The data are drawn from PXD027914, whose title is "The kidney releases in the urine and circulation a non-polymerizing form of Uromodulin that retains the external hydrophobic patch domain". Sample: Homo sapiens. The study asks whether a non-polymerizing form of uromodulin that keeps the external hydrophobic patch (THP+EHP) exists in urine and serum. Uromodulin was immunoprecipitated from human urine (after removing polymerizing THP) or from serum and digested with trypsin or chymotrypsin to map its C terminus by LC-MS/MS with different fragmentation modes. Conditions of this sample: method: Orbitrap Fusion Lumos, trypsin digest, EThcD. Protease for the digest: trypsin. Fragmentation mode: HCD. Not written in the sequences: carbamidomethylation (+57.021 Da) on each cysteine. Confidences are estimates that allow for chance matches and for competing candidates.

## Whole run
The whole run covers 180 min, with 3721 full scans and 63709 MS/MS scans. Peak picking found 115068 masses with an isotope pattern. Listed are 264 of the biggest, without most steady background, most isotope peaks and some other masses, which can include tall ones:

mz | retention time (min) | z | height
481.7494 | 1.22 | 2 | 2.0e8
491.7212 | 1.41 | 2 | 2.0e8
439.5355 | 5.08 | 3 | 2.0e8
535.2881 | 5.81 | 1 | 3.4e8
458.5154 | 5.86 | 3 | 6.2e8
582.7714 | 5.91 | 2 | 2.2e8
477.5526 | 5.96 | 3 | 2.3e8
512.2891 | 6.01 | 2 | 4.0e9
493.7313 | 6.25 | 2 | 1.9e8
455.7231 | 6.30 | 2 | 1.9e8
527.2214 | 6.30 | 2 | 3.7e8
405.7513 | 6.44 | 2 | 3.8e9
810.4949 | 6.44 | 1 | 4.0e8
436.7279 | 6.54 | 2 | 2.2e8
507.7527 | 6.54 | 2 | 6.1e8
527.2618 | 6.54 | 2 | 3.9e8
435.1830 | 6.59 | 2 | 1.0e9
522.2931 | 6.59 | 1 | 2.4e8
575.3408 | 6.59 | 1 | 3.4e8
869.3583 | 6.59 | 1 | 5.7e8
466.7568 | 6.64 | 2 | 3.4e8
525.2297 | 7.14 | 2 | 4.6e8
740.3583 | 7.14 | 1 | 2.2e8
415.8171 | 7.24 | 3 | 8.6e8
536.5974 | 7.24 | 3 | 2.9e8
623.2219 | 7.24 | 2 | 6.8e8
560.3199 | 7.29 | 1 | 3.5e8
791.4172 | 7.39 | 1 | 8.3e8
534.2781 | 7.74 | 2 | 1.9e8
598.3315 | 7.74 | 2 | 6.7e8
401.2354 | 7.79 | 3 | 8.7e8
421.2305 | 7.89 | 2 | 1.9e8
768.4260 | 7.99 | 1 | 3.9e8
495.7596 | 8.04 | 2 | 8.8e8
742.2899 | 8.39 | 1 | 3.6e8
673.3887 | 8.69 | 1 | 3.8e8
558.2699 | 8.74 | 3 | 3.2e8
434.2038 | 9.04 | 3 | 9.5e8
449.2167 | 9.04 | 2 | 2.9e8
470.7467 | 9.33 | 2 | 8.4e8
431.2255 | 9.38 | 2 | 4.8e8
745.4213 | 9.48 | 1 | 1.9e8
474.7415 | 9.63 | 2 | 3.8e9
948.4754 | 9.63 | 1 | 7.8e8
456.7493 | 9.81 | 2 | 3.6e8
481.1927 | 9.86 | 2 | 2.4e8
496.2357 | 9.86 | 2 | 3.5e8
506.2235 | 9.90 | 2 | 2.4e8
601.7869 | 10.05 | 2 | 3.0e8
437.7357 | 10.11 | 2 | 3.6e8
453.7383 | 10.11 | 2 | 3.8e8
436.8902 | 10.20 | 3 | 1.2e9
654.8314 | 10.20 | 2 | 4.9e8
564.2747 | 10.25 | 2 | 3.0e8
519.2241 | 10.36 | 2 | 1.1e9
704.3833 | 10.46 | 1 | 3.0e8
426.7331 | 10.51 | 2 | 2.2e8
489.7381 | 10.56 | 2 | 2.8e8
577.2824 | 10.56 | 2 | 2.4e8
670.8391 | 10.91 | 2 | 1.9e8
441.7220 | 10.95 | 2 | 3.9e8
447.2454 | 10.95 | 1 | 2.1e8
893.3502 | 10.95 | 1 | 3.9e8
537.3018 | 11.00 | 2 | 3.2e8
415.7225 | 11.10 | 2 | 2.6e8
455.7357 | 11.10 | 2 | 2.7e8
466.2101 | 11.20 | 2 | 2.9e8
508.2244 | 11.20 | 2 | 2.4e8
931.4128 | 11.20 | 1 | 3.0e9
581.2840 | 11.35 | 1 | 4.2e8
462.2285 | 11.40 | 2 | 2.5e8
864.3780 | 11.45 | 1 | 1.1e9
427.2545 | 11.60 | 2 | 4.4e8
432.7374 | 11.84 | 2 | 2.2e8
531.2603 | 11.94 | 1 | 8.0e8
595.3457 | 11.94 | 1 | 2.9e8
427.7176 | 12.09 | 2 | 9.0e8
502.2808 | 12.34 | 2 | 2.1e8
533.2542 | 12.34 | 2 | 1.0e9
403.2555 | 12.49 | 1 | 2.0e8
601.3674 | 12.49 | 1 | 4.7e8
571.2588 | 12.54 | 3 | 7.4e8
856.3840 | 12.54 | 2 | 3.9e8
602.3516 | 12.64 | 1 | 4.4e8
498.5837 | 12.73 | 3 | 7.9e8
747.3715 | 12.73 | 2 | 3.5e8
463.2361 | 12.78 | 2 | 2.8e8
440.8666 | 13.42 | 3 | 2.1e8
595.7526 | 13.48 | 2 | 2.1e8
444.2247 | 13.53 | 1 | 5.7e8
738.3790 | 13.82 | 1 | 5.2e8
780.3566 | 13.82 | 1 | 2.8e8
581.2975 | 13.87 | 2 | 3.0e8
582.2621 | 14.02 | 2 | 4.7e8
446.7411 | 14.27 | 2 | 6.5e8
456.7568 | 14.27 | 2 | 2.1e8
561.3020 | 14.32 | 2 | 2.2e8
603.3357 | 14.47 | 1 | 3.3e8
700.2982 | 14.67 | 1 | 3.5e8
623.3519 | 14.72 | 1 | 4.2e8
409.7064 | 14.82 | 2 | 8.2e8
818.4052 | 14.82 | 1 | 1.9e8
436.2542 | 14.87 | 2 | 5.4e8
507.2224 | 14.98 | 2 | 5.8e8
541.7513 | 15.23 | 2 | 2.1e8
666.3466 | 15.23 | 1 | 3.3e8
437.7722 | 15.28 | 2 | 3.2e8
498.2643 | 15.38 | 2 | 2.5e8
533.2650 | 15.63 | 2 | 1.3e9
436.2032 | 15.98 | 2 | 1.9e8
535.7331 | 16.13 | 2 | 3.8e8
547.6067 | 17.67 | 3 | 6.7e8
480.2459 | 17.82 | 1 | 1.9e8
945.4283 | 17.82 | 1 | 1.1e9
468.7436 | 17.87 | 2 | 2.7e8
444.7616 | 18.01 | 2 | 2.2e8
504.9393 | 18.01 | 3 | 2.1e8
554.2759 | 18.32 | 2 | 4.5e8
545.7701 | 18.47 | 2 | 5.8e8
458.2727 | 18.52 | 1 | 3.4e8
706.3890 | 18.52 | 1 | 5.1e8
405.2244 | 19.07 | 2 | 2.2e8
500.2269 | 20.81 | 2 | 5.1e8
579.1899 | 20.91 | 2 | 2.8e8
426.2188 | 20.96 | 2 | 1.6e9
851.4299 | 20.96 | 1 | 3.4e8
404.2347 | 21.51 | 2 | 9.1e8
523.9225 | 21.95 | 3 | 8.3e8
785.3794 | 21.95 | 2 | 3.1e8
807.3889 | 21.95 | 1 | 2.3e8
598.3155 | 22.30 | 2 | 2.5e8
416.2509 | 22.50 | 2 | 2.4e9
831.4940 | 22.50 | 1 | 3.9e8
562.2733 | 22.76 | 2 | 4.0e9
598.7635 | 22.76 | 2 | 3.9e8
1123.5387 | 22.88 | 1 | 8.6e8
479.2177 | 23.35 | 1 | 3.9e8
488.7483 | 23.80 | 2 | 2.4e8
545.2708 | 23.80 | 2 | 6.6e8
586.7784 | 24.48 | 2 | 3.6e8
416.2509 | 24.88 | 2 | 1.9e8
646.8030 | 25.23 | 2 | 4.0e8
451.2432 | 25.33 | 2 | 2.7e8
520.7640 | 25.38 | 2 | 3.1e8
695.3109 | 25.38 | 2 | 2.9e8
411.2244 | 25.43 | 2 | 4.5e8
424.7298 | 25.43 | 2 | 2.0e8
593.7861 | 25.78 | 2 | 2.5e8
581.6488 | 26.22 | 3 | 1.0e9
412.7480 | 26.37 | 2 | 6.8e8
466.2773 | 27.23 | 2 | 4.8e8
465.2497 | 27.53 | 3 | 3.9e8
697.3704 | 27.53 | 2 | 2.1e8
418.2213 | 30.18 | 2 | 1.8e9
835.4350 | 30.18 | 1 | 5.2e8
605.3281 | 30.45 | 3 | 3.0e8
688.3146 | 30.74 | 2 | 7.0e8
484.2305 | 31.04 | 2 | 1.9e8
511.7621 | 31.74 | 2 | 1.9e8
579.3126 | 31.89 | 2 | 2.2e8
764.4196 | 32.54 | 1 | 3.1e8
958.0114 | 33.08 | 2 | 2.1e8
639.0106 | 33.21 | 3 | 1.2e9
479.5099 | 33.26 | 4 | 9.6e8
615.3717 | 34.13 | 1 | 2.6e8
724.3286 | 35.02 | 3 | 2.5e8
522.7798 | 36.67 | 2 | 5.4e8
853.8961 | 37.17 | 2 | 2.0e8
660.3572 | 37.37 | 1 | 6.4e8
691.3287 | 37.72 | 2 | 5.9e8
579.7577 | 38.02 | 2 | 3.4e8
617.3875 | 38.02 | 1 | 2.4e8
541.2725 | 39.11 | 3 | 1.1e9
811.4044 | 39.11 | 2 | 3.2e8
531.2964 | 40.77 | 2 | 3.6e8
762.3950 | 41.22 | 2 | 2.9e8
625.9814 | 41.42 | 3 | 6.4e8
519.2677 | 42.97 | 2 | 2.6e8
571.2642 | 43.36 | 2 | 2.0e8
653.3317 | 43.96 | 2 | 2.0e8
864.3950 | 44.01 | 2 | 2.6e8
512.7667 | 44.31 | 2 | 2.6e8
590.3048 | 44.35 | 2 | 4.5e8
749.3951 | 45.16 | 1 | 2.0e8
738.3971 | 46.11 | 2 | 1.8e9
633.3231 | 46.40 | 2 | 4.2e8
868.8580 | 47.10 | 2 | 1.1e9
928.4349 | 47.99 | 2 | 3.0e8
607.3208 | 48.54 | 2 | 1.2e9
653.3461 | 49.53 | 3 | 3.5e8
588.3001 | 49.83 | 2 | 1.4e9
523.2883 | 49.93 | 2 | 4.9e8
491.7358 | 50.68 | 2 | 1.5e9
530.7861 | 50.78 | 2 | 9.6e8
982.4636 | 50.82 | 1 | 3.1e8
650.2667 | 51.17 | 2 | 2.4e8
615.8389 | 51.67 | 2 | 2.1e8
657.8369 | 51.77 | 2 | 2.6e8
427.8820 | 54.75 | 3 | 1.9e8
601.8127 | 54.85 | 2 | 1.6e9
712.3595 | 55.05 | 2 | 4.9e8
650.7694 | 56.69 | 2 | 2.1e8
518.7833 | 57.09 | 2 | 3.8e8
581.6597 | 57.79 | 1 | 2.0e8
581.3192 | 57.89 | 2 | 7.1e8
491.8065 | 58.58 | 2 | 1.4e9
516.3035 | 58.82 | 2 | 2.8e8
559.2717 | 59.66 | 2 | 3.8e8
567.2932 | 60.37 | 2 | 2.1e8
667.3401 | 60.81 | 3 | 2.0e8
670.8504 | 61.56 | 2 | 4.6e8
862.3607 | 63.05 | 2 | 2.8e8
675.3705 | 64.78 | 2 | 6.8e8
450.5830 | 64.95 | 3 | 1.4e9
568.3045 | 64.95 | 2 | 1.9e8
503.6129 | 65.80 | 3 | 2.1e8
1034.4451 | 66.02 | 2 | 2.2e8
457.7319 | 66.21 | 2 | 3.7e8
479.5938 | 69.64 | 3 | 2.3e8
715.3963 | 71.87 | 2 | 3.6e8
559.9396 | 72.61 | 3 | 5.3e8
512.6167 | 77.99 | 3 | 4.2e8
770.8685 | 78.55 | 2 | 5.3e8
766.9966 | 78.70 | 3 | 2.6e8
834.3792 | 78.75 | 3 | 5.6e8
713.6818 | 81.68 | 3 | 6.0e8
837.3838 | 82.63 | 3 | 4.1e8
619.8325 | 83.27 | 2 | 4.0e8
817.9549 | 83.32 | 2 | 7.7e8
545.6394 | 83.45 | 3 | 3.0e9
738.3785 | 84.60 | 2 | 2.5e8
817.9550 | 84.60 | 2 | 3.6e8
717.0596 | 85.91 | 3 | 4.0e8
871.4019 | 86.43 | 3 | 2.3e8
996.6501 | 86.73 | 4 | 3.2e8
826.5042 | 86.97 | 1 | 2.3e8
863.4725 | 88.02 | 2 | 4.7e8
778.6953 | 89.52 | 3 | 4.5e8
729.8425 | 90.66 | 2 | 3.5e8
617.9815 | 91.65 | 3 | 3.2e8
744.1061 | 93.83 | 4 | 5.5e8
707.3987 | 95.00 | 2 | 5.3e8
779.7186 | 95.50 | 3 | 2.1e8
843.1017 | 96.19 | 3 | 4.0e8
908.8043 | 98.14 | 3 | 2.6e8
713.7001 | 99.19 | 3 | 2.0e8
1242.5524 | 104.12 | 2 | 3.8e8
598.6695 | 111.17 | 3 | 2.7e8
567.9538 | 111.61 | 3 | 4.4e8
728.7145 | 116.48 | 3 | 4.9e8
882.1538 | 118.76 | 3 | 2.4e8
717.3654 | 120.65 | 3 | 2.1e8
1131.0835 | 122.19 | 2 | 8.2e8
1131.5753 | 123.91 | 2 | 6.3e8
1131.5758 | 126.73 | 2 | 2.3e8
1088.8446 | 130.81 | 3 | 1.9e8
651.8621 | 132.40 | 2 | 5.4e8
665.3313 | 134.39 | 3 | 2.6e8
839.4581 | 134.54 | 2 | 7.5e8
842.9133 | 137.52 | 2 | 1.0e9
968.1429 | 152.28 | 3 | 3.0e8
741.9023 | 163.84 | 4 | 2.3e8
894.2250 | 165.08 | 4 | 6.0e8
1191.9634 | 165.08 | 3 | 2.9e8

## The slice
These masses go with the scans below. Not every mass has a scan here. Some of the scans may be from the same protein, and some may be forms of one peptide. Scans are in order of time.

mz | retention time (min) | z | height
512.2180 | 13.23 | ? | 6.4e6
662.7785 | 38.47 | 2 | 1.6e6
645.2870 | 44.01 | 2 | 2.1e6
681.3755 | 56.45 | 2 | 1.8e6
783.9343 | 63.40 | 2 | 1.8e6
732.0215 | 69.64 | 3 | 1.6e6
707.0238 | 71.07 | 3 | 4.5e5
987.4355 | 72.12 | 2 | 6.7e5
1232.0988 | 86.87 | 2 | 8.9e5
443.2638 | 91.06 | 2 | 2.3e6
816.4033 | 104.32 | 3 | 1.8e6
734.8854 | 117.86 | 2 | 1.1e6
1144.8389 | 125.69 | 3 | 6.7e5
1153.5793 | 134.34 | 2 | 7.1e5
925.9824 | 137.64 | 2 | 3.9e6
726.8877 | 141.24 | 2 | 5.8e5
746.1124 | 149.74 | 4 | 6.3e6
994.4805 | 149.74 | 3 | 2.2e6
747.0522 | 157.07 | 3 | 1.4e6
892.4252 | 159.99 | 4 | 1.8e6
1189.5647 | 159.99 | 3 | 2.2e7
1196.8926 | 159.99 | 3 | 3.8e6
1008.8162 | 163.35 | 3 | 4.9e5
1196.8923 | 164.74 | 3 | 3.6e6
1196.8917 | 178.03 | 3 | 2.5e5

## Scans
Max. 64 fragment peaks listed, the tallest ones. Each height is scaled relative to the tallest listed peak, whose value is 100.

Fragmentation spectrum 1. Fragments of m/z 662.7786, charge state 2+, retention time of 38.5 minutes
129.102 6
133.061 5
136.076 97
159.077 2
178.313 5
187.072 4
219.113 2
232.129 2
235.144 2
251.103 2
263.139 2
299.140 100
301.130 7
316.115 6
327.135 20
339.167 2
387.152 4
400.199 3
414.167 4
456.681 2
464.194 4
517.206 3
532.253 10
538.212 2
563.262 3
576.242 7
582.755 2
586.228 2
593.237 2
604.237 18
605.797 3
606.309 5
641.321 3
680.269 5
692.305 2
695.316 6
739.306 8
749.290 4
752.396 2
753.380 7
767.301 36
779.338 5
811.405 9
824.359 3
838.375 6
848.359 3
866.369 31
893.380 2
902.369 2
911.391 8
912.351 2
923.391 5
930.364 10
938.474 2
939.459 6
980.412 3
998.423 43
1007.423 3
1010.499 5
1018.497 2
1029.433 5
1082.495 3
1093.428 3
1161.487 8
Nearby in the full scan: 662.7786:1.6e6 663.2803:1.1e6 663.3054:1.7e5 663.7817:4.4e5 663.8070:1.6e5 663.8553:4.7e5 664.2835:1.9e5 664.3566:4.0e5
Annotation: y2 = 133.061, immonium Y = 136.076, y3 = 232.129, int YV-CO = 235.144, int YS = 251.103, int YV = 263.139, a2 = 299.140, int YH = 301.130, b2 = 327.135, int HYV = 400.199, b3 = 414.167, b7-H2O++ = 456.681, int YHY = 464.194, int SEYH = 517.206, y5 = 532.253, b8-H2O++ = 538.212, int YHYV = 563.262, int EYHY = 593.237, y6 = 695.316, y7 = 824.359, y8-H2O = 893.380, a7 = 902.369, y8 = 911.391, b7-H2O = 912.351, b7 = 930.364, y9-H2O = 980.412, y9 = 998.423, b8 = 1093.428, y10 = 1161.487
Assignment: YYSSEYHYVGG [secure]

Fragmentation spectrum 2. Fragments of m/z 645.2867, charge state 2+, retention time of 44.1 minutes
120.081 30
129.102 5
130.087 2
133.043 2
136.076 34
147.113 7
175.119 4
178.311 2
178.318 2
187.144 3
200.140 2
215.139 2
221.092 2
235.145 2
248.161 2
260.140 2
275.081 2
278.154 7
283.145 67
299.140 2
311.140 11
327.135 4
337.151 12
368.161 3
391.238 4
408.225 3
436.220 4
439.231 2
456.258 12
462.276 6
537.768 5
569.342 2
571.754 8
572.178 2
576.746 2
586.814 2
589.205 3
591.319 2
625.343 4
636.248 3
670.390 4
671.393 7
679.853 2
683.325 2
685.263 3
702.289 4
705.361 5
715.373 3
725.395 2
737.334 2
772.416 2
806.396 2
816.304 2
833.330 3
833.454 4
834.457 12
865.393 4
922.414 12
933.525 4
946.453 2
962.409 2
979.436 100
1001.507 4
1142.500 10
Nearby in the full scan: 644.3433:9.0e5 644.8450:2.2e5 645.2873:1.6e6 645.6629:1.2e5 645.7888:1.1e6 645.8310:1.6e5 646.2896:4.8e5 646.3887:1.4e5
Annotation: immonium F = 120.081, y1-H2O = 129.102, y1-NH3 = 130.087, immonium C(cam) = 133.043, immonium Y = 136.076, y1 = 147.113, int YG = 221.092, int CN = 275.081, y2 = 278.154, a2 = 283.145, b2 = 311.140, b3 = 368.161, y3 = 391.238, y4 = 462.276, y10++ = 571.754, y5 = 591.319, y6 = 705.361, y7 = 865.393, y8 = 922.414, y9-NH3 = 962.409, y9 = 979.436, y10 = 1142.500
Assignment: FYGGCNEALMK [secure]

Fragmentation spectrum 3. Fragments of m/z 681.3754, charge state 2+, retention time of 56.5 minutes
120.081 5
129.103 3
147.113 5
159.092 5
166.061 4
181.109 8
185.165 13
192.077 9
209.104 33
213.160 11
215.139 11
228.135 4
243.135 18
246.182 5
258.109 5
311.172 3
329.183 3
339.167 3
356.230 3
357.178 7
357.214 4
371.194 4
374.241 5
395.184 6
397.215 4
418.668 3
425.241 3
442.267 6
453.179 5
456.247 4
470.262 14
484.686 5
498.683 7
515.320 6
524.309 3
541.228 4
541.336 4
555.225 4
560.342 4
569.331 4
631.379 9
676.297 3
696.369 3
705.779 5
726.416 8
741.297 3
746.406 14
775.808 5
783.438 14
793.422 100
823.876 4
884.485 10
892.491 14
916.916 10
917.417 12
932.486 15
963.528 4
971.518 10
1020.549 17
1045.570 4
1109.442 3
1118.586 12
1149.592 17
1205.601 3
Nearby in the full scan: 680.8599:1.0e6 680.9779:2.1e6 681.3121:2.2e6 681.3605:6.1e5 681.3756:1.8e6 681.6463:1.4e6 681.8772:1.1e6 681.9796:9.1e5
Annotation: a2 = 185.165, b2 = 213.160, int GAV = 228.135, int EGA = 258.109, int EGAV = 357.178, int LEGA = 371.194, y7++ = 397.215, a5 = 442.267, b5 = 470.262, a6 = 541.336, b6 = 569.331, y6 = 696.369, y7 = 793.422, y8 = 892.491, y9 = 963.528, y10 = 1020.549, y11 = 1149.592
Assignment: VLEGAVPGTYVTR [secure]

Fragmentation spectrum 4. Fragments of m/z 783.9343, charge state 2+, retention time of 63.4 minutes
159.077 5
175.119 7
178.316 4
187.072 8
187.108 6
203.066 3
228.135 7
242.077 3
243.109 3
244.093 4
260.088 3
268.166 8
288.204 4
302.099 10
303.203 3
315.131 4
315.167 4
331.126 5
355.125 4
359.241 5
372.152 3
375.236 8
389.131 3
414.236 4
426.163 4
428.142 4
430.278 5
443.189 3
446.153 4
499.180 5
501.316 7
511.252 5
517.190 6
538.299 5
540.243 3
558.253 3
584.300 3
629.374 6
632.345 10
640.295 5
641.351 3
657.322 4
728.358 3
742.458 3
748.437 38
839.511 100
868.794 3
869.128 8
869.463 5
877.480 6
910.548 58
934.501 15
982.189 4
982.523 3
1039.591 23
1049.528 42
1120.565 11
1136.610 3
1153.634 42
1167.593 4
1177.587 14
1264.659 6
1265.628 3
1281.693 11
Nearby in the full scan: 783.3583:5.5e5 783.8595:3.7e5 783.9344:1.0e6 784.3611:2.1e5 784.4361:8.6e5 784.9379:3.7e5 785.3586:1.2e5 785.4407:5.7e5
Annotation: y1 = 175.119, b2 = 187.108, int VQ = 228.135, int QN = 243.109, int NE = 244.093, b3-H2O = 268.166, y2 = 288.204, int NEA = 315.131, int SVQ = 315.167, y3 = 359.241, int QNE = 372.152, b4 = 414.236, y4 = 430.278, int QNEA = 443.189, y5 = 501.316, b5-NH3 = 511.252, y6 = 629.374, y12-H2O++ = 632.345, b6-NH3 = 640.295, y12++ = 641.351, b6 = 657.322, b7 = 728.358, y7 = 742.458, y8 = 839.511, y9 = 910.548, y10 = 1039.591, b10-NH3 = 1049.528, b11-NH3 = 1120.565, y11-NH3 = 1136.610, y11 = 1153.634, y12-NH3 = 1264.659, y12 = 1281.693
Assignment: VSVQNEAPLQAAALR [secure]

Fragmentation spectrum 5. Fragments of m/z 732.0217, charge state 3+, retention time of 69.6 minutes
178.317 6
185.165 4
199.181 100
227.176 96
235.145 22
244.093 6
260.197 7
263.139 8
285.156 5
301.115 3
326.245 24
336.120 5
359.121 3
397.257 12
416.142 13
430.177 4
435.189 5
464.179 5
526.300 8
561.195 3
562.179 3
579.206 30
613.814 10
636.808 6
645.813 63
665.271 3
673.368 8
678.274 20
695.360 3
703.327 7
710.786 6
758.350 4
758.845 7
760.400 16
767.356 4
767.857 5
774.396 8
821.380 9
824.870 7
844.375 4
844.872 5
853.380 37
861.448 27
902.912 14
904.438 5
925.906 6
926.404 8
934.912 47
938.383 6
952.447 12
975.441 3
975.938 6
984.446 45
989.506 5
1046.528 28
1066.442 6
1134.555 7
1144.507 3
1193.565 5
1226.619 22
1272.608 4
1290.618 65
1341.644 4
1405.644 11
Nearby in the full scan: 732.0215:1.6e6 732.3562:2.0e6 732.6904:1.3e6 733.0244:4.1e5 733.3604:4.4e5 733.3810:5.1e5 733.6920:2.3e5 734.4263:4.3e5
Annotation: a2 = 199.181, b2 = 227.176, int VY-CO = 235.145, int DQ = 244.093, y2 = 260.197, int VY = 263.139, int GDQ = 301.115, b3 = 326.245, int YGD = 336.120, int DQD = 359.121, y3 = 397.257, int GDQD = 416.142, int PM[Oxidation]GQ = 430.177, int VYGD = 435.189, int YGDQ = 464.179, y4 = 526.300, y11-CH4SO++ = 613.814, y11-H2O++ = 636.808, y11++ = 645.813, y5 = 673.368, y12++ = 703.327, y13-H2O++ = 758.350, y13-NH3++ = 758.845, y6 = 760.400, y13++ = 767.356, y13++ isotope = 767.857, y15-CH4SO++ = 821.380, y14++ = 824.870, y15-H2O++ = 844.375, y15-NH3++ = 844.872, y15++ = 853.380, y7 = 861.448, y16-CH4SO++ = 902.912, b8 = 904.438, y16-H2O++ = 925.906, y16-NH3++ = 926.404, y16++ = 934.912, y17-CH4SO++ = 952.447, y17-H2O++ = 975.441, y17-NH3++ = 975.938, y17++ = 984.446, y8 = 989.506, y9 = 1046.528, y10 = 1193.565, y11-CH4SO = 1226.619, y11-H2O = 1272.608, y11 = 1290.618, y12-CH4SO = 1341.644, y12 = 1405.644
Assignment: LIVYGDQDPM[Oxidation]GQTSFEHLK [secure]

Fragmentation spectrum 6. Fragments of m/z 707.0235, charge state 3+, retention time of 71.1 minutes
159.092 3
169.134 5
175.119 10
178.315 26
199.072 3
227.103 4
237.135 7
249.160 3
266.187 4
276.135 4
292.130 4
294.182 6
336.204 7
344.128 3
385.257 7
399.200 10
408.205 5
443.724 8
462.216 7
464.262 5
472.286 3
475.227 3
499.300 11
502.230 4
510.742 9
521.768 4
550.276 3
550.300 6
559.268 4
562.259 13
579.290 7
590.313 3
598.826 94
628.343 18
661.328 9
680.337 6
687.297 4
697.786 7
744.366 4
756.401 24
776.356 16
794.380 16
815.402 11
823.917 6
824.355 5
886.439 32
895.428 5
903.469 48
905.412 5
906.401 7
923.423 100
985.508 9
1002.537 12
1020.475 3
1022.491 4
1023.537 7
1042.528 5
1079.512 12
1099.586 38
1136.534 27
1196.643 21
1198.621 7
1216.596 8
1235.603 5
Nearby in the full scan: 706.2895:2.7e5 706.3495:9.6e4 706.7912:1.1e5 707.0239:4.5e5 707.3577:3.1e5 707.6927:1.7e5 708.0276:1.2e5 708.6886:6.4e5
Annotation: y1 = 175.119, int EP = 227.103, b2 = 237.135, int FQ = 276.135, int PPV = 294.182, b3 = 336.204, y3 = 385.257, y7-NH3++ = 443.724, b8++ = 462.216, b4 = 464.262, y4 = 499.300, b9-NH3++ = 502.230, b9++ = 510.742, y9++ = 550.300, b10++ = 559.268, b5-NH3 = 562.259, b5 = 579.290, y10-NH3++ = 590.313, y10++ = 598.826, y5 = 628.343, b6 = 680.337, y6 = 756.401, b7 = 794.380, y7-NH3 = 886.439, a8 = 895.428, y7 = 903.469, b8-H2O = 905.412, b8-NH3 = 906.401, b8 = 923.423, y8-NH3 = 985.508, y8 = 1002.537, b9 = 1020.475, y9 = 1099.586, y10 = 1196.643, b11 = 1216.596
Assignment: VHVQDTNEPPVFQENPLR [secure]

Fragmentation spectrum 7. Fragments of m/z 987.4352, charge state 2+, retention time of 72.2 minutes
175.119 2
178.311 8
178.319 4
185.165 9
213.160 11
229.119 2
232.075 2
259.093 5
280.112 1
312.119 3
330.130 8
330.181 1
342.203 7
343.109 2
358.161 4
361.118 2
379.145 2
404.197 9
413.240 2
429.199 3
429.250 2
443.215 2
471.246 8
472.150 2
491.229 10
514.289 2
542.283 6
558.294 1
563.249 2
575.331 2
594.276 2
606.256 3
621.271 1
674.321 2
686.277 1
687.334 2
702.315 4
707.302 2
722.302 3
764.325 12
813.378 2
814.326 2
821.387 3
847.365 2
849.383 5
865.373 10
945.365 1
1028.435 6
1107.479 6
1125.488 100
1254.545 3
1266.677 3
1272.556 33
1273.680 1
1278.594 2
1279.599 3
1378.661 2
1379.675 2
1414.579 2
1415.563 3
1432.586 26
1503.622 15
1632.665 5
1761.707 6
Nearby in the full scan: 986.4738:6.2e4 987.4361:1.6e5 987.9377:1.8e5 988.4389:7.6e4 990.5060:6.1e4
Annotation: a2 = 185.165, b2 = 213.160, int VE = 229.119, int AC = 232.075, int EE = 259.093, int EEA-H2O = 312.119, int EEA = 330.130, b3 = 342.203, int EAC-H2O = 343.109, int VEE = 358.161, int EAC = 361.118, int ACF = 379.145, y3 = 404.197, int VEEA = 429.199, b4 = 471.246, y4 = 491.229, a5 = 514.289, b5 = 542.283, y10++ = 563.249, y5 = 606.256, a6 = 674.321, b6 = 702.315, y6 = 707.302, y7 = 764.325, a7 = 821.387, y8-H2O = 847.365, b7 = 849.383, y8 = 865.373, y9 = 1028.435, y10-H2O = 1107.479, y10 = 1125.488, y11-H2O = 1254.545, y11 = 1272.556, y12-H2O = 1414.579, y12-NH3 = 1415.563, y12 = 1432.586, y13 = 1503.622, y14 = 1632.665, y15 = 1761.707
Assignment: LVEEACFPYTGTDSPCK [secure]

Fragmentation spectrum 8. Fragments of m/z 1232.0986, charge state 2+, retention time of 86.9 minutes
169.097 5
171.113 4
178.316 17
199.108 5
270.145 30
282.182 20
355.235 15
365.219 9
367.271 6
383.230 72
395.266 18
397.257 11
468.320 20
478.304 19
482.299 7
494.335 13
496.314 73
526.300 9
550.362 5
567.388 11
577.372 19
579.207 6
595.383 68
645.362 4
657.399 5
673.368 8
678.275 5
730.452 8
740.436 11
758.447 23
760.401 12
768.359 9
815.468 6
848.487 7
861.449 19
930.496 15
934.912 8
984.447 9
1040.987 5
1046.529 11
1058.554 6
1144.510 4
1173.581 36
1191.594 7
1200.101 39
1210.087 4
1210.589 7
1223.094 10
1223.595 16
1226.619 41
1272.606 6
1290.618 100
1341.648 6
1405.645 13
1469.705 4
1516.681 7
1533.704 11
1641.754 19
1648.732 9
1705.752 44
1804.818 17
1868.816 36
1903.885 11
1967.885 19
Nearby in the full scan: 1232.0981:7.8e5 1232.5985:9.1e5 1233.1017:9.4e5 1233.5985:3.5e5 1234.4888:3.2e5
Against scan 5, the neutral mass is about 269.14 Da heavier. Shared peaks include that scan's y5, y6, y7, y9, y11, y12, y16++ and y17++. Moved by the same mass: scan 5's b2 to 496.314 (b5 here), b3 to 595.383 (b6 here), b8 to 1173.581 (b11 here).
Annotation: int PA = 169.097, a2 = 171.113, b2 = 199.108, b3 = 270.145, int PAL = 282.182, a4 = 355.235, b4-H2O = 365.219, b4 = 383.230, int PALI = 395.266, y3 = 397.257, a5 = 468.320, b5-H2O = 478.304, int PALIV = 494.335, b5 = 496.314, y4 = 526.300, a6 = 567.388, b6-H2O = 577.372, b6 = 595.383, int PALIVY = 657.399, y5 = 673.368, a7 = 730.452, b7-H2O = 740.436, b7 = 758.447, y6 = 760.401, b8 = 815.468, y7 = 861.449, b9 = 930.496, y16++ = 934.912, y17++ = 984.447, y18++ = 1040.987, y9 = 1046.529, b10 = 1058.554, b11 = 1173.581, precursor-CH4SO++ = 1200.101, precursor-H2O++ = 1223.094, precursor-NH3++ = 1223.595, y11-CH4SO = 1226.619, y11-H2O = 1272.606, y11 = 1290.618, y12-CH4SO = 1341.648, y12 = 1405.645, y13-CH4SO = 1469.705, y13-NH3 = 1516.681, y13 = 1533.704, y15-CH4SO = 1641.754, y14 = 1648.732, y15 = 1705.752, y16-CH4SO = 1804.818, y16 = 1868.816, y17-CH4SO = 1903.885, y17 = 1967.885
Assignment: TPALIVYGDQDPM[Oxidation]GQTSFEHLK [secure]

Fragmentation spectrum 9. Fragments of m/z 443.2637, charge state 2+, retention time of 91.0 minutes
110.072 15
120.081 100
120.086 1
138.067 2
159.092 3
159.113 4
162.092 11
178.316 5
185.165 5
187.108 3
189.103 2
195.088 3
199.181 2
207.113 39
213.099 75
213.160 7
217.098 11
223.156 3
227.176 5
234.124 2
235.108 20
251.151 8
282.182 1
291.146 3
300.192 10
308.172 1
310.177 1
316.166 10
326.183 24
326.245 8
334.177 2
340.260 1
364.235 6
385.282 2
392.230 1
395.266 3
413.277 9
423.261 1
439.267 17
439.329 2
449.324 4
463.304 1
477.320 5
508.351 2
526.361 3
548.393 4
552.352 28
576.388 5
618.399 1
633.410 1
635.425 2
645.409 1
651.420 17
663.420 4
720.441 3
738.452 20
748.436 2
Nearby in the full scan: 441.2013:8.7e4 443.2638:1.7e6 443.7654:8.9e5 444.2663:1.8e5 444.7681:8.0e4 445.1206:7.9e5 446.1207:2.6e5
Annotation: immonium H = 110.072, immonium F = 120.081, int SV-CO = 159.113, int VL-CO = 185.165, int SV = 187.108, y2-H2O = 195.088, int LL-CO = 199.181, a2 = 207.113, y2 = 213.099, int VL = 213.160, b2-H2O = 217.098, int LH-CO = 223.156, int LL = 227.176, b2 = 235.108, int LH = 251.151, int SVL-H2O = 282.182, int SVL = 300.192, y3-H2O = 308.172, b3-H2O = 316.166, y3 = 326.183, int VLL = 326.245, b3 = 334.177, int LLL = 340.260, int LLH = 364.235, int SVLL = 413.277, y4 = 439.267, int VLLL = 439.329, int LLLH = 477.320, y5 = 552.352, y6 = 651.420, y7-H2O = 720.441, y7 = 738.452
Assignment: FSVLLLHG [secure]

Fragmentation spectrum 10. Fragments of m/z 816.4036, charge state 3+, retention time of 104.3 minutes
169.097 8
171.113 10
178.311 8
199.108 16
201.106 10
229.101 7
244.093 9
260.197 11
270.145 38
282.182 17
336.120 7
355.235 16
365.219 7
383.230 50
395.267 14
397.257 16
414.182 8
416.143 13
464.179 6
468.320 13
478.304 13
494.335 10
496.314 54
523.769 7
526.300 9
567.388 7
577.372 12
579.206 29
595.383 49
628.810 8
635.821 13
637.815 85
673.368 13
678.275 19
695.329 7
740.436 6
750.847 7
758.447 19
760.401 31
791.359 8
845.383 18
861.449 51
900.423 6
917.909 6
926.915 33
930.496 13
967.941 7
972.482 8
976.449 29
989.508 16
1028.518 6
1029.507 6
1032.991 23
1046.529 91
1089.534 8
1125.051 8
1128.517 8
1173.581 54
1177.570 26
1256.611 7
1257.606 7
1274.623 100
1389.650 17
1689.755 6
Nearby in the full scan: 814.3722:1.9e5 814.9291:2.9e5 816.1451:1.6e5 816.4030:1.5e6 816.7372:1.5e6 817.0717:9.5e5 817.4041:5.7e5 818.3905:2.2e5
Compared with scan 8, this peptide measures about 15.99 Da lighter. Shared peaks include scan 8's b9, b11, y3, y4, y5, y6, y7 and y9. Shifted by that mass, divided by the ion's charge: scan 8's y11 to 1274.623, y12 to 1389.650, y15 to 1689.755, y16++ to 926.915, y17++ to 976.449.
Annotation: int PA = 169.097, a2 = 171.113, b2 = 199.108, int PM-CO = 201.106, int PM = 229.101, int DQ = 244.093, y2 = 260.197, b3 = 270.145, int PAL = 282.182, int YGD = 336.120, a4 = 355.235, b4-H2O = 365.219, b4 = 383.230, int PALI = 395.267, y3 = 397.257, int FEH = 414.182, int GDQD = 416.143, int YGDQ = 464.179, a5 = 468.320, b5-H2O = 478.304, int PALIV = 494.335, b5 = 496.314, y9++ = 523.769, y4 = 526.300, a6 = 567.388, b6-H2O = 577.372, b6 = 595.383, y11-H2O++ = 628.810, y11++ = 637.815, y5 = 673.368, y12++ = 695.329, b7-H2O = 740.436, y13-NH3++ = 750.847, b7 = 758.447, y6 = 760.401, y15++ = 845.383, y7 = 861.449, y16-H2O++ = 917.909, y16++ = 926.915, b9 = 930.496, y17-NH3++ = 967.941, y8-NH3 = 972.482, y17++ = 976.449, y8 = 989.508, y9-H2O = 1028.518, y9-NH3 = 1029.507, y18++ = 1032.991, y9 = 1046.529, y19++ = 1089.534, y20++ = 1125.051, b11 = 1173.581, y10 = 1177.570, y11-H2O = 1256.611, y11-NH3 = 1257.606, y11 = 1274.623, y12 = 1389.650, y15 = 1689.755
Assignment: TPALIVYGDQDPMGQTSFEHLK [secure]

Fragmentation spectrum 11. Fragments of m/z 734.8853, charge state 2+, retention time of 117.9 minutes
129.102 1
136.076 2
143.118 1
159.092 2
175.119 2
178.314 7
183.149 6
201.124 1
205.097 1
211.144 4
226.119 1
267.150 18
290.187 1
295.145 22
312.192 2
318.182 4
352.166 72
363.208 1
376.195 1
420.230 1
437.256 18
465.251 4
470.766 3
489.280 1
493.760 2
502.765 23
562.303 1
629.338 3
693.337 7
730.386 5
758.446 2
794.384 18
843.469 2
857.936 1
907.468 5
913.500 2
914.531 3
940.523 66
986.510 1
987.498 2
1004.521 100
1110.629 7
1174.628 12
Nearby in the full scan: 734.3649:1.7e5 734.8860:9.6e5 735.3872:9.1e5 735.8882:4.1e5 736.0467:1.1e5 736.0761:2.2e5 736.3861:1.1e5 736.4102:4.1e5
Annotation: y1 = 175.119, int LP-CO = 183.149, int FG = 205.097, int LP = 211.144, a2 = 267.150, b2 = 295.145, int PIT = 312.192, int FGL = 318.182, b3 = 352.166, y3 = 376.195, a4 = 437.256, b4 = 465.251, y9-CH4SO++ = 470.766, y4 = 489.280, y9-H2O++ = 493.760, y9++ = 502.765, b5 = 562.303, y6-CH4SO = 629.338, y6 = 693.337, y7-CH4SO = 730.386, y7 = 794.384, y8-CH4SO = 843.469, y8 = 907.468, y9-CH4SO = 940.523, y9-H2O = 986.510, y9-NH3 = 987.498, y9 = 1004.521, y11-CH4SO = 1110.629, y11 = 1174.628
Assignment: FFGLPITGM[Oxidation]LNSR [secure]

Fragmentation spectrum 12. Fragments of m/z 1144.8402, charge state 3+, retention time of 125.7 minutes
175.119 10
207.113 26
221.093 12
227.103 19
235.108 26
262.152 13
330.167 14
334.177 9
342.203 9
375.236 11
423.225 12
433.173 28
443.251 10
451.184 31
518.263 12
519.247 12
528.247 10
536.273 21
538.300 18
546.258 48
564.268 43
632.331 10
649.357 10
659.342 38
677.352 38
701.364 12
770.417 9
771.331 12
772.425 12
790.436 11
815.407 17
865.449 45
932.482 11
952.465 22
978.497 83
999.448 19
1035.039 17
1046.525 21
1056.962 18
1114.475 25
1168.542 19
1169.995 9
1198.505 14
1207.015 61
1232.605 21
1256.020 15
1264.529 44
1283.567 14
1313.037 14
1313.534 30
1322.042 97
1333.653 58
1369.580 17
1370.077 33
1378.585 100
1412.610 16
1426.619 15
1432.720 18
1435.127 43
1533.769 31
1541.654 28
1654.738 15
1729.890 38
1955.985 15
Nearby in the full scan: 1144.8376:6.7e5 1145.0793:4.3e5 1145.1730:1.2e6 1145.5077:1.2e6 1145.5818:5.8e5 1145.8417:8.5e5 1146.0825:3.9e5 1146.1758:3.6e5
Annotation: y1 = 175.119, a2 = 207.113, b2 = 235.108, y2 = 262.152, int TDL = 330.167, int DLL = 342.203, y3 = 375.236, b4-H2O = 433.173, int TDLL = 443.251, b4 = 451.184, a5 = 536.273, y4 = 538.300, b5-H2O = 546.258, b5 = 564.268, a6 = 649.357, b6-H2O = 659.342, b6 = 677.352, y5 = 701.364, y12++ = 771.331, b7-H2O = 772.425, b7 = 790.436, y6 = 815.407, y7 = 952.465, y16++ = 999.448, y17++ = 1056.962, y18++ = 1114.475, y9 = 1168.542, y19-NH3++ = 1169.995, y20-NH3++ = 1198.505, y20++ = 1207.015, y21-NH3++ = 1256.020, y21++ = 1264.529, y10 = 1283.567, y22-H2O++ = 1313.037, y22-NH3++ = 1313.534, y22++ = 1322.042, y23-H2O++ = 1369.580, y23-NH3++ = 1370.077, y23++ = 1378.585, y11 = 1412.610, y24-NH3++ = 1426.619, y24++ = 1435.127, y12 = 1541.654, y13 = 1654.738
Assignment: SFTDLLLDDGQDN[Deamidated]NTQIEEDTDHNYYISR [probable] / SFTDLLLDDGQDNN[Deamidated]TQIEEDTDHNYYISR [outside chance]
The doubt is over which residue is modified.

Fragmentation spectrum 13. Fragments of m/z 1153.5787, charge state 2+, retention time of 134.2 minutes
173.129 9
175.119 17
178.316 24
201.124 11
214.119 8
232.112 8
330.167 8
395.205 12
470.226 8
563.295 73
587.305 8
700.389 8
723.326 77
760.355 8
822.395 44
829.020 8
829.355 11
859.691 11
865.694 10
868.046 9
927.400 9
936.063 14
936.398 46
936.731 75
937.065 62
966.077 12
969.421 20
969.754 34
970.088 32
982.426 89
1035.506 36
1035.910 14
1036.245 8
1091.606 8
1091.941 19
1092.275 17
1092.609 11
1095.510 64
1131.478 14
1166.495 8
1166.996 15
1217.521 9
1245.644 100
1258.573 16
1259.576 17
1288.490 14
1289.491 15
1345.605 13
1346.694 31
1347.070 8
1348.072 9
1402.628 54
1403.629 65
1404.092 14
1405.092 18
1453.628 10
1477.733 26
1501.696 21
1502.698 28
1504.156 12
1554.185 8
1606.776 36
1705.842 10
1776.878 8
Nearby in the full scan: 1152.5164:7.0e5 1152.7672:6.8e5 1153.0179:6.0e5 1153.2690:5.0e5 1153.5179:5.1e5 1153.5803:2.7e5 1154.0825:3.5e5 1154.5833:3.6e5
Annotation: y1 = 175.119, b3 = 330.167, b7 = 700.389, y8 = 1035.506, y10 = 1245.644, y11 = 1346.694, y12 = 1477.733, y13 = 1606.776, y14 = 1705.842, y15 = 1776.878
Assignment: ITN[Deamidated]ISAVEMTPLPTCLQFNR [probable]

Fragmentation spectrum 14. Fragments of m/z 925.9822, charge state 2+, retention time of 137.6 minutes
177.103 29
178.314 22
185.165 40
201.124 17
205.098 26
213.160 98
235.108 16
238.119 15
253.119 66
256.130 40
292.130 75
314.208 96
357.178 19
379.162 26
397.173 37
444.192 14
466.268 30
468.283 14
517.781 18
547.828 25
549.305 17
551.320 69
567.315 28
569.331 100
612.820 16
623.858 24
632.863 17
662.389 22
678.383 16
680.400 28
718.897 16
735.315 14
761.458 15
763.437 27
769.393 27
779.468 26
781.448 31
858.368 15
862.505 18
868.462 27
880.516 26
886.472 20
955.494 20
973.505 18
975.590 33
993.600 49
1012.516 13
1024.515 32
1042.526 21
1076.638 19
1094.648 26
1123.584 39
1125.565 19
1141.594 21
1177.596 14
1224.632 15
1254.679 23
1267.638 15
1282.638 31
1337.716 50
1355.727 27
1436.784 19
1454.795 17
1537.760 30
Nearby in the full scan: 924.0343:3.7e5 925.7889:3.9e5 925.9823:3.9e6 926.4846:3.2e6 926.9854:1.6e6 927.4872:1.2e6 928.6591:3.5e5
Annotation: int GF-CO = 177.103, a2 = 185.165, int VT = 201.124, int GF = 205.098, b2 = 213.160, y2-H2O = 235.108, int TPG-H2O = 238.119, y2 = 253.119, int TPG = 256.130, y3-H2O = 292.130, b3 = 314.208, y4-H2O = 379.162, y4 = 397.173, int PTPGL = 466.268, int PTPGLT = 567.315, b8-H2O = 761.458, b8 = 779.468, y8 = 858.368, b9-H2O = 862.505, b9 = 880.516, b10-H2O = 975.590, b10 = 993.600, b11-H2O = 1076.638, b11 = 1094.648, b12 = 1254.679, b13-H2O = 1337.716, b13 = 1355.727, b14-H2O = 1436.784, b14 = 1454.795, y15 = 1537.760
Assignment: LVTPTPGLTLTCTVSGFS [uncertain] / LVTPTGPLTLTCTVSGFS [outside chance]
The order of two neighbouring residues is in doubt.

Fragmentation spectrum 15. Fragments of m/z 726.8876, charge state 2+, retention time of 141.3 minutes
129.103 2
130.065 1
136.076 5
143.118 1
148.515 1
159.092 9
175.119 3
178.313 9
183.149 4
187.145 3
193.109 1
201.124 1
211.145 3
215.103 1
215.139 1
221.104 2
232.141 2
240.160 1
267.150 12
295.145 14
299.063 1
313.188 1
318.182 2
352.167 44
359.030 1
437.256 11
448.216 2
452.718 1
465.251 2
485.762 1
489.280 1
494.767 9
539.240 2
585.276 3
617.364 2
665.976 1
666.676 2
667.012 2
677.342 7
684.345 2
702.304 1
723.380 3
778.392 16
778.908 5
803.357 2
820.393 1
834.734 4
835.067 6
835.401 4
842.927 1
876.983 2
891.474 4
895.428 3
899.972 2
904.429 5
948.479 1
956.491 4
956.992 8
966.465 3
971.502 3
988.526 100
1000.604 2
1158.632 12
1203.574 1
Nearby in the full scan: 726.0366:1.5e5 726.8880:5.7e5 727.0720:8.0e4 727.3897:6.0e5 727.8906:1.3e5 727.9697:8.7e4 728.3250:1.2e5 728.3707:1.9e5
Compared with scan 11, this peptide measures about 16.00 Da lighter. The peaks in common include scan 11's b2, b3, b4, y1 and y4. Moved by the same mass, divided by the ion's charge: that scan's y6 to 677.342, y7 to 778.392, y8 to 891.474, y9 to 988.526, y9++ to 494.767.
Annotation: y1 = 175.119, int LP-CO = 183.149, int IT-CO = 187.145, int LP = 211.145, int IT = 215.139, a2 = 267.150, b2 = 295.145, int FGL = 318.182, b3 = 352.167, a4 = 437.256, b4 = 465.251, y9-H2O++ = 485.762, y4 = 489.280, y9++ = 494.767, y6 = 677.342, y7 = 778.392, y8 = 891.474, y9-NH3 = 971.502, y9 = 988.526, y11 = 1158.632
Assignment: FFGLPITGMLNSR [secure]

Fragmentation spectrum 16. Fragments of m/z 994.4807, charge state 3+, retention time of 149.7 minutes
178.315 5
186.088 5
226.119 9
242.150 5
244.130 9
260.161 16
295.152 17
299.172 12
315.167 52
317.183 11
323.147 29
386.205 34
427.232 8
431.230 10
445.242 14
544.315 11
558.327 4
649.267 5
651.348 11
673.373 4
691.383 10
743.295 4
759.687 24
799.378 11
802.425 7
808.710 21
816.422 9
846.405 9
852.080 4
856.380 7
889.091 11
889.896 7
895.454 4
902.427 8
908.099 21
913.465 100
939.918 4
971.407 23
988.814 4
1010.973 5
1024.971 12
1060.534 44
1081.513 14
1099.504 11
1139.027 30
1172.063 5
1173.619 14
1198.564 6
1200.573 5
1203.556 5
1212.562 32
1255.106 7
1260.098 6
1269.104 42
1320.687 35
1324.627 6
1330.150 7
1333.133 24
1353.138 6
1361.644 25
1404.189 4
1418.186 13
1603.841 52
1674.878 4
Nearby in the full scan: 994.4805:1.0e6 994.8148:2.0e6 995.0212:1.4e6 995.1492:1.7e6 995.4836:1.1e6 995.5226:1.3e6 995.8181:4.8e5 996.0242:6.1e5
Annotation: b3 = 186.088, y2-H2O = 242.150, y2 = 260.161, a4 = 295.152, y3-H2O = 299.172, y3 = 317.183, b4 = 323.147, y4-H2O = 427.232, y4 = 445.242, y5 = 558.327, int PCYLD = 649.267, b7 = 743.295, b8 = 856.380, b16++ = 939.918, b9 = 971.407, precursor-NH3+++ = 988.814, b18++ = 1024.971, b19++ = 1081.513, b10 = 1099.504, b20++ = 1139.027, b21-H2O++ = 1203.556, b21++ = 1212.562, b22-H2O++ = 1260.098, b22++ = 1269.104, b23-NH3++ = 1324.627, y22++ = 1330.150, b23++ = 1333.133, b24-NH3++ = 1353.138, b24++ = 1361.644, b25++ = 1418.186
Assignment: GAGHPCYLDKPEEWHTGLLDFLQGLQ [secure]

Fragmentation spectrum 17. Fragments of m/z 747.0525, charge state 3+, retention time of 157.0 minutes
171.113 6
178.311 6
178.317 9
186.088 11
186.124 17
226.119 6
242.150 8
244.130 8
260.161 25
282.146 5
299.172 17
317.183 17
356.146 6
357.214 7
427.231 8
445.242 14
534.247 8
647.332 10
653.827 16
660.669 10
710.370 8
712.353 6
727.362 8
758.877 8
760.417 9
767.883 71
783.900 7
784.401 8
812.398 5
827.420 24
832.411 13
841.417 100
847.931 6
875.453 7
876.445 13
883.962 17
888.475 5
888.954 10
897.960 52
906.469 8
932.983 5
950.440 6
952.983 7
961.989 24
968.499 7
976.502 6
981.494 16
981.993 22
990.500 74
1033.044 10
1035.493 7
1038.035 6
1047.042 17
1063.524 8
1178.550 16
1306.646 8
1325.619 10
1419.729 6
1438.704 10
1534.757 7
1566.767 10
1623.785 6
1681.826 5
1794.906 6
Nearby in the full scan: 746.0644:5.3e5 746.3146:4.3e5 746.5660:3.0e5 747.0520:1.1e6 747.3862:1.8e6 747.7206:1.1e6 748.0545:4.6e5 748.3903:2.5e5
Relative to scan 16, the neutral mass is about 742.28 Da lighter. Recurring here: scan 16's y2, y3 and y4. Moved by the same mass, divided by the ion's charge: scan 16's b10 to 357.214 (b3 here), b18++ to 653.827 (b11++ here), b19++ to 710.370 (b12++ here), b20++ to 767.883 (b13++ here), b21++ to 841.417 (b14++ here).
Annotation: int GL = 171.113, int QG = 186.088, y2-H2O = 242.150, int DK = 244.130, y2 = 260.161, y3-H2O = 299.172, y3 = 317.183, int PEE = 356.146, b3 = 357.214, y4-H2O = 427.231, y4 = 445.242, b11++ = 653.827, b12++ = 710.370, b6 = 712.353, b13-H2O++ = 758.877, b13++ = 767.883, b14-H2O++ = 832.411, b14++ = 841.417, b15-H2O++ = 888.954, b15++ = 897.960, b16-H2O++ = 952.983, b16++ = 961.989, b17-H2O++ = 981.494, b17-NH3++ = 981.993, b17++ = 990.500, b8 = 1035.493, b18-H2O++ = 1038.035, b18++ = 1047.042, b11 = 1306.646, b12 = 1419.729, b13 = 1534.757, b14 = 1681.826, b15 = 1794.906
Assignment: LDKPEEWHTGLLDFLQGLQ [secure]

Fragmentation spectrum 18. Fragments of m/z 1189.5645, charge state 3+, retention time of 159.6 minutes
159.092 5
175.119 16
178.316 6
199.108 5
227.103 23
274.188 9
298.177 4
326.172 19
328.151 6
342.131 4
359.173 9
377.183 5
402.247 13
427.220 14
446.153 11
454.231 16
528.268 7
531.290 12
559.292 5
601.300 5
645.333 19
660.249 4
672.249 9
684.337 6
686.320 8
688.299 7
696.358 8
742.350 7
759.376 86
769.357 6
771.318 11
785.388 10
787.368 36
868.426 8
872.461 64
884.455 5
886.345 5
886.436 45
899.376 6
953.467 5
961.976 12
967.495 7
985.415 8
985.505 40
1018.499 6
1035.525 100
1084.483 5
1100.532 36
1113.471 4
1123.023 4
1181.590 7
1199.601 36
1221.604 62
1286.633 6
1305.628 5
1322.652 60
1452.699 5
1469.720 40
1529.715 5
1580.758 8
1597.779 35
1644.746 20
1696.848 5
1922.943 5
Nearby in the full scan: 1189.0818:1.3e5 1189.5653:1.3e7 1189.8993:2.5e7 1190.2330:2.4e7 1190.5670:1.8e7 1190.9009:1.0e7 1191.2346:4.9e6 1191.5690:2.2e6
Annotation: immonium W = 159.092, y1 = 175.119, b2 = 199.108, int PE = 227.103, y2 = 274.188, int PEV = 326.172, b3 = 328.151, int DPE = 342.131, int CVV = 359.173, int QFT = 377.183, y3 = 402.247, b4 = 427.220, int SQDD = 446.153, int PEVQ = 454.231, b5 = 528.268, y4 = 531.290, int PEVQF = 601.300, y5 = 645.333, int PEVTCV = 686.320, b6 = 688.299, y6-NH3 = 742.350, y6 = 759.376, b7-H2O = 769.357, b7 = 787.368, b8-H2O = 868.426, y7 = 872.461, b8 = 886.436, y15-NH3++ = 953.467, y15++ = 961.976, b9-H2O = 967.495, b9 = 985.505, y8-NH3 = 1018.499, y8 = 1035.525, b10 = 1100.532, b11-H2O = 1181.590, b11 = 1199.601, y9 = 1221.604, b12 = 1286.633, y10-NH3 = 1305.628, y10 = 1322.652, y11-NH3 = 1452.699, y11 = 1469.720, b14 = 1529.715, y12-NH3 = 1580.758, y12 = 1597.779, b15 = 1644.746, y13 = 1696.848, y15 = 1922.943
Assignment: TPEVTCVVVDVSQDDPEVQFTWYINNEQVR [secure]

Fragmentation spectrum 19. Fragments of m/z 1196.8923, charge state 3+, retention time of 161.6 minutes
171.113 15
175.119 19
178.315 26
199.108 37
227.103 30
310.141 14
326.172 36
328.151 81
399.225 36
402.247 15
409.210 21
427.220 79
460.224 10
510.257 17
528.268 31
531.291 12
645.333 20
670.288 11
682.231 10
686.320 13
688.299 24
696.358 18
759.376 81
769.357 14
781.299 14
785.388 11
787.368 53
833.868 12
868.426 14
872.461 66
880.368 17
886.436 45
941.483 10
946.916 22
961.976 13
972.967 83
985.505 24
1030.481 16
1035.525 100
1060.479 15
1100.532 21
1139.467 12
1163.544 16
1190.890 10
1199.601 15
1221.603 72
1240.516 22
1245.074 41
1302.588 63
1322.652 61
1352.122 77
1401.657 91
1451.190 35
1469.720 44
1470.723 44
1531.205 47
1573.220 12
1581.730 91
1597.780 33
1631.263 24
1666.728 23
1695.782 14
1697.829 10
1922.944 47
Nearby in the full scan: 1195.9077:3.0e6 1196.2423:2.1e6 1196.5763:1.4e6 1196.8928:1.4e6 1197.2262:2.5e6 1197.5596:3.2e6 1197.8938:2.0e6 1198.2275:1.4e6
Annotation: nothing assigned
Assignment: not identified

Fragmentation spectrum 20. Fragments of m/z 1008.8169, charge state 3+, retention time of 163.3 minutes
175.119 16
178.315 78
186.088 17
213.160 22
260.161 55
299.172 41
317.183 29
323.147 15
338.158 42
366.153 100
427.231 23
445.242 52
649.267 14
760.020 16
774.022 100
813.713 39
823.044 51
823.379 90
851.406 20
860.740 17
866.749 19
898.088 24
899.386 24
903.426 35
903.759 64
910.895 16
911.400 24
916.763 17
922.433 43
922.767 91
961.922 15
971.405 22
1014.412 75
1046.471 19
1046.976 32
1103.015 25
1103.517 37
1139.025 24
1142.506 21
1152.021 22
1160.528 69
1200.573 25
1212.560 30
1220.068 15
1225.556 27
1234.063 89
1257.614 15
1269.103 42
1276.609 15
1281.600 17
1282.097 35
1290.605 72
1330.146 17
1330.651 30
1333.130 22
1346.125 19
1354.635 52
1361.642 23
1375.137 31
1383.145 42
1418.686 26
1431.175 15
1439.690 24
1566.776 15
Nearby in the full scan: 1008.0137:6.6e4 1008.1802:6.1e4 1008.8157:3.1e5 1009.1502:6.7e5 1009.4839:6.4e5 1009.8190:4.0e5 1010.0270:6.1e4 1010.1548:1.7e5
Annotation: nothing assigned
Assignment: not identified

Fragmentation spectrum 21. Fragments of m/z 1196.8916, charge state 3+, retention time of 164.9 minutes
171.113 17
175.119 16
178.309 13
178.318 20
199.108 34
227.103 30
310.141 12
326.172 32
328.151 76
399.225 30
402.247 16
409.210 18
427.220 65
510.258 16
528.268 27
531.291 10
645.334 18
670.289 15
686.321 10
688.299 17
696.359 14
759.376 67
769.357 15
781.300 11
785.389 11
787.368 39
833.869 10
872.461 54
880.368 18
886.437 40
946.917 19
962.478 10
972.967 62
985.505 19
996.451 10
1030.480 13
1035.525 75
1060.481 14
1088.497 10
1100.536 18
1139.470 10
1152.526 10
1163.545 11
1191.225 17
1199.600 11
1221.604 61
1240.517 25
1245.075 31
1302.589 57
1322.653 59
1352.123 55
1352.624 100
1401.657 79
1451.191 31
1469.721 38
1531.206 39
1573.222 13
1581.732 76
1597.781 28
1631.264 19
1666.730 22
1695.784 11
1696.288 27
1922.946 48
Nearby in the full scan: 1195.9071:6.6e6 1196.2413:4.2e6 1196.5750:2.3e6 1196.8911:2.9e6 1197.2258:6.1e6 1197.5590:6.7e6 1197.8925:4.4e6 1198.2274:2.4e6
Compared with scan 18, this peptide measures about 21.98 Da heavier. Shared peaks include that scan's y6, y7, y8, y9, y10, y11, y12 and y15. Shifted by that mass: scan 18's b15 to 1666.730.
Annotation: a2 = 171.113, y1 = 175.119, b2 = 199.108, int PE = 227.103, b3-H2O = 310.141, int PEV = 326.172, b3 = 328.151, a4 = 399.225, y3 = 402.247, b4-H2O = 409.210, b4 = 427.220, b5-H2O = 510.258, b5 = 528.268, y4 = 531.291, y5 = 645.334, b6-H2O = 670.289, int PEVTCV = 686.321, b6 = 688.299, y6 = 759.376, b7-H2O = 769.357, b7 = 787.368, y7 = 872.461, b8 = 886.437, b9 = 985.505, y16++ = 1030.480, y8 = 1035.525, b10 = 1100.536, precursor-NH3+++ = 1191.225, b11 = 1199.600, y9 = 1221.604, y20++ = 1245.075, y21++ = 1302.589, y10 = 1322.653, y22++ = 1352.123, y22++ isotope = 1352.624, y23++ = 1401.657, y24++ = 1451.191, y11 = 1469.721, y25++ = 1531.206, y26-NH3++ = 1573.222, y26++ = 1581.732, y12 = 1597.781, y27++ = 1631.264, b15 = 1666.730, y28++ = 1695.784, y28++ isotope = 1696.288, y15 = 1922.946
Assignment: TPEVTCVVVDVSQDDPEVQFTWYINNEQVR and a sodium ion in place of a proton (+21.982 Da), position not fixed by the fragments [probable]

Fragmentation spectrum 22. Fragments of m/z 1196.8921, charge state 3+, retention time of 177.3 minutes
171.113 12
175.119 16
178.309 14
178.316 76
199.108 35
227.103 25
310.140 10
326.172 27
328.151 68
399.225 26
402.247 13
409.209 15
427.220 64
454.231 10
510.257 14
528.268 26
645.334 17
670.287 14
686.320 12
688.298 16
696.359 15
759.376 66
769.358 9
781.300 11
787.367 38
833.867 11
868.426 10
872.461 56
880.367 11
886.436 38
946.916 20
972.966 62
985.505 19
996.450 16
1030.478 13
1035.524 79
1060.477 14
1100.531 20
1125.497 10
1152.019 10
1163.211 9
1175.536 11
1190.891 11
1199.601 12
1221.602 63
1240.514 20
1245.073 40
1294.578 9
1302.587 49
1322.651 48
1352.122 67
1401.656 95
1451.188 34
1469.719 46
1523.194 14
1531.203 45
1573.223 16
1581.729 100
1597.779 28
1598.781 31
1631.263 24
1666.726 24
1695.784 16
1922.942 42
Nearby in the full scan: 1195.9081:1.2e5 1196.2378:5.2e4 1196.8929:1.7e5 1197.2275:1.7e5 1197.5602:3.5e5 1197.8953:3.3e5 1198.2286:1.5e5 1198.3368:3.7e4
The same precursor as scan 21, but 12 min later. A modification may sit on another residue here, which would move the fragments between the two sites. Recurring here: scan 21's y21++, y22++, y23++, y24++, y25++, y26++, y27++ and y28++.
Annotation: a2 = 171.113, y1 = 175.119, b2 = 199.108, int PE = 227.103, b3-H2O = 310.140, int PEV = 326.172, b3 = 328.151, a4 = 399.225, y3 = 402.247, b4-H2O = 409.209, b4 = 427.220, int PEVQ = 454.231, b5-H2O = 510.257, b5 = 528.268, y5 = 645.334, b6-H2O = 670.287, int PEVTCV = 686.320, b6 = 688.298, y6 = 759.376, b7-H2O = 769.358, b7 = 787.367, b8-H2O = 868.426, y7 = 872.461, b8 = 886.436, b9 = 985.505, y8 = 1035.524, b10 = 1100.531, y18++ = 1152.019, y29+++ = 1163.211, precursor-H2O+++ = 1190.891, b11 = 1199.601, y9 = 1221.602, y20++ = 1245.073, y21++ = 1302.587, y10 = 1322.651, y22++ = 1352.122, y23++ = 1401.656, y24++ = 1451.188, y11 = 1469.719, y25++ = 1531.203, y26-NH3++ = 1573.223, y26++ = 1581.729, y12 = 1597.779, y12 isotope = 1598.781, y27++ = 1631.263, b15 = 1666.726, y28++ = 1695.784, y15 = 1922.942
Assignment: TPEVTCVVVDVSQDDPEVQFTWYINNEQVR with a sodium ion in place of a proton (+21.982 Da); the site is not settled [probable]

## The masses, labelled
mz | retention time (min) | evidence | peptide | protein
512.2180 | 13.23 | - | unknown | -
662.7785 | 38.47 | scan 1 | YYSSEYHYVGG | CTSC
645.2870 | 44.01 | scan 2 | FYGGCNEALMK | CTSC
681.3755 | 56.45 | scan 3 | VLEGAVPGTYVTR | CDH15
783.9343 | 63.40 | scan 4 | VSVQNEAPLQAAALR | CDH15
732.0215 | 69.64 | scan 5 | LIVYGDQDPM[Oxidation]GQTSFEHLK | ABHD14B
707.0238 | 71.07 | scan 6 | VHVQDTNEPPVFQENPLR | CDH15
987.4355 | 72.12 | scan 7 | LVEEACFPYTGTDSPCK | CTSC
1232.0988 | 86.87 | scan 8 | TPALIVYGDQDPM[Oxidation]GQTSFEHLK | ABHD14B
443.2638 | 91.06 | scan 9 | FSVLLLHG | ABHD14B
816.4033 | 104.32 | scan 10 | TPALIVYGDQDPMGQTSFEHLK | ABHD14B
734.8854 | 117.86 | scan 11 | FFGLPITGM[Oxidation]LNSR | MMP7
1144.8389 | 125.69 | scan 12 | SFTDLLLDDGQDN[Deamidated]NTQIEEDTDHNYYISR (site uncertain) | PLXDC2
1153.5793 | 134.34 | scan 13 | ITN[Deamidated]ISAVEMTPLPTCLQFNR | PLXDC2
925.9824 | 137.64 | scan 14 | LVTPTPGLTLTCTVSGFS (uncertain) | -
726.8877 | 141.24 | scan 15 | FFGLPITGMLNSR | MMP7
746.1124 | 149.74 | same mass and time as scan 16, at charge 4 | GAGHPCYLDKPEEWHTGLLDFLQGLQ | ABHD14B
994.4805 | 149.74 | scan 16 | GAGHPCYLDKPEEWHTGLLDFLQGLQ | ABHD14B
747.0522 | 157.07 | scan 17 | LDKPEEWHTGLLDFLQGLQ | ABHD14B
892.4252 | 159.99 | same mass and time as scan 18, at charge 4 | TPEVTCVVVDVSQDDPEVQFTWYINNEQVR | -
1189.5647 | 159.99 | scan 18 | TPEVTCVVVDVSQDDPEVQFTWYINNEQVR | -
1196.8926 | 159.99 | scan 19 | unknown | -
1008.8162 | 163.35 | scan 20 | unknown | -
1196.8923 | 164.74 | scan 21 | TPEVTCVVVDVSQDDPEVQFTWYINNEQVR, carrying a sodium ion in place of a proton (+21.982 Da) at an undetermined site | -
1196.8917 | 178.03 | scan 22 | TPEVTCVVVDVSQDDPEVQFTWYINNEQVR plus a sodium ion in place of a proton (+21.982 Da), site not determined | -

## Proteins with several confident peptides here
- Scans 1, 2 and 7: 3 peptides of Dipeptidyl peptidase 1 (CTSC, P53634). These scans cover residues 316-332 and 340-361 of its 463 residues.
- Scans 3, 4 and 6: 3 peptides of Cadherin-15 (CDH15, P55291). These scans cover residues 161-173, 340-354 and 364-381 of its 814 residues.
- Scans 5, 8, 9, 10, 16 and 17: 5 peptides of Putative protein-lysine deacylase ABHD14B (ABHD14B, Q96IU4). These scans cover residues 33-40, 152-173 and 185-210 of its 210 residues.
- Scans 12 and 13: 2 peptides of Plexin domain-containing protein 2 (PLXDC2, Q6UX71). These scans cover residues 91-119 and 314-333 of its 529 residues.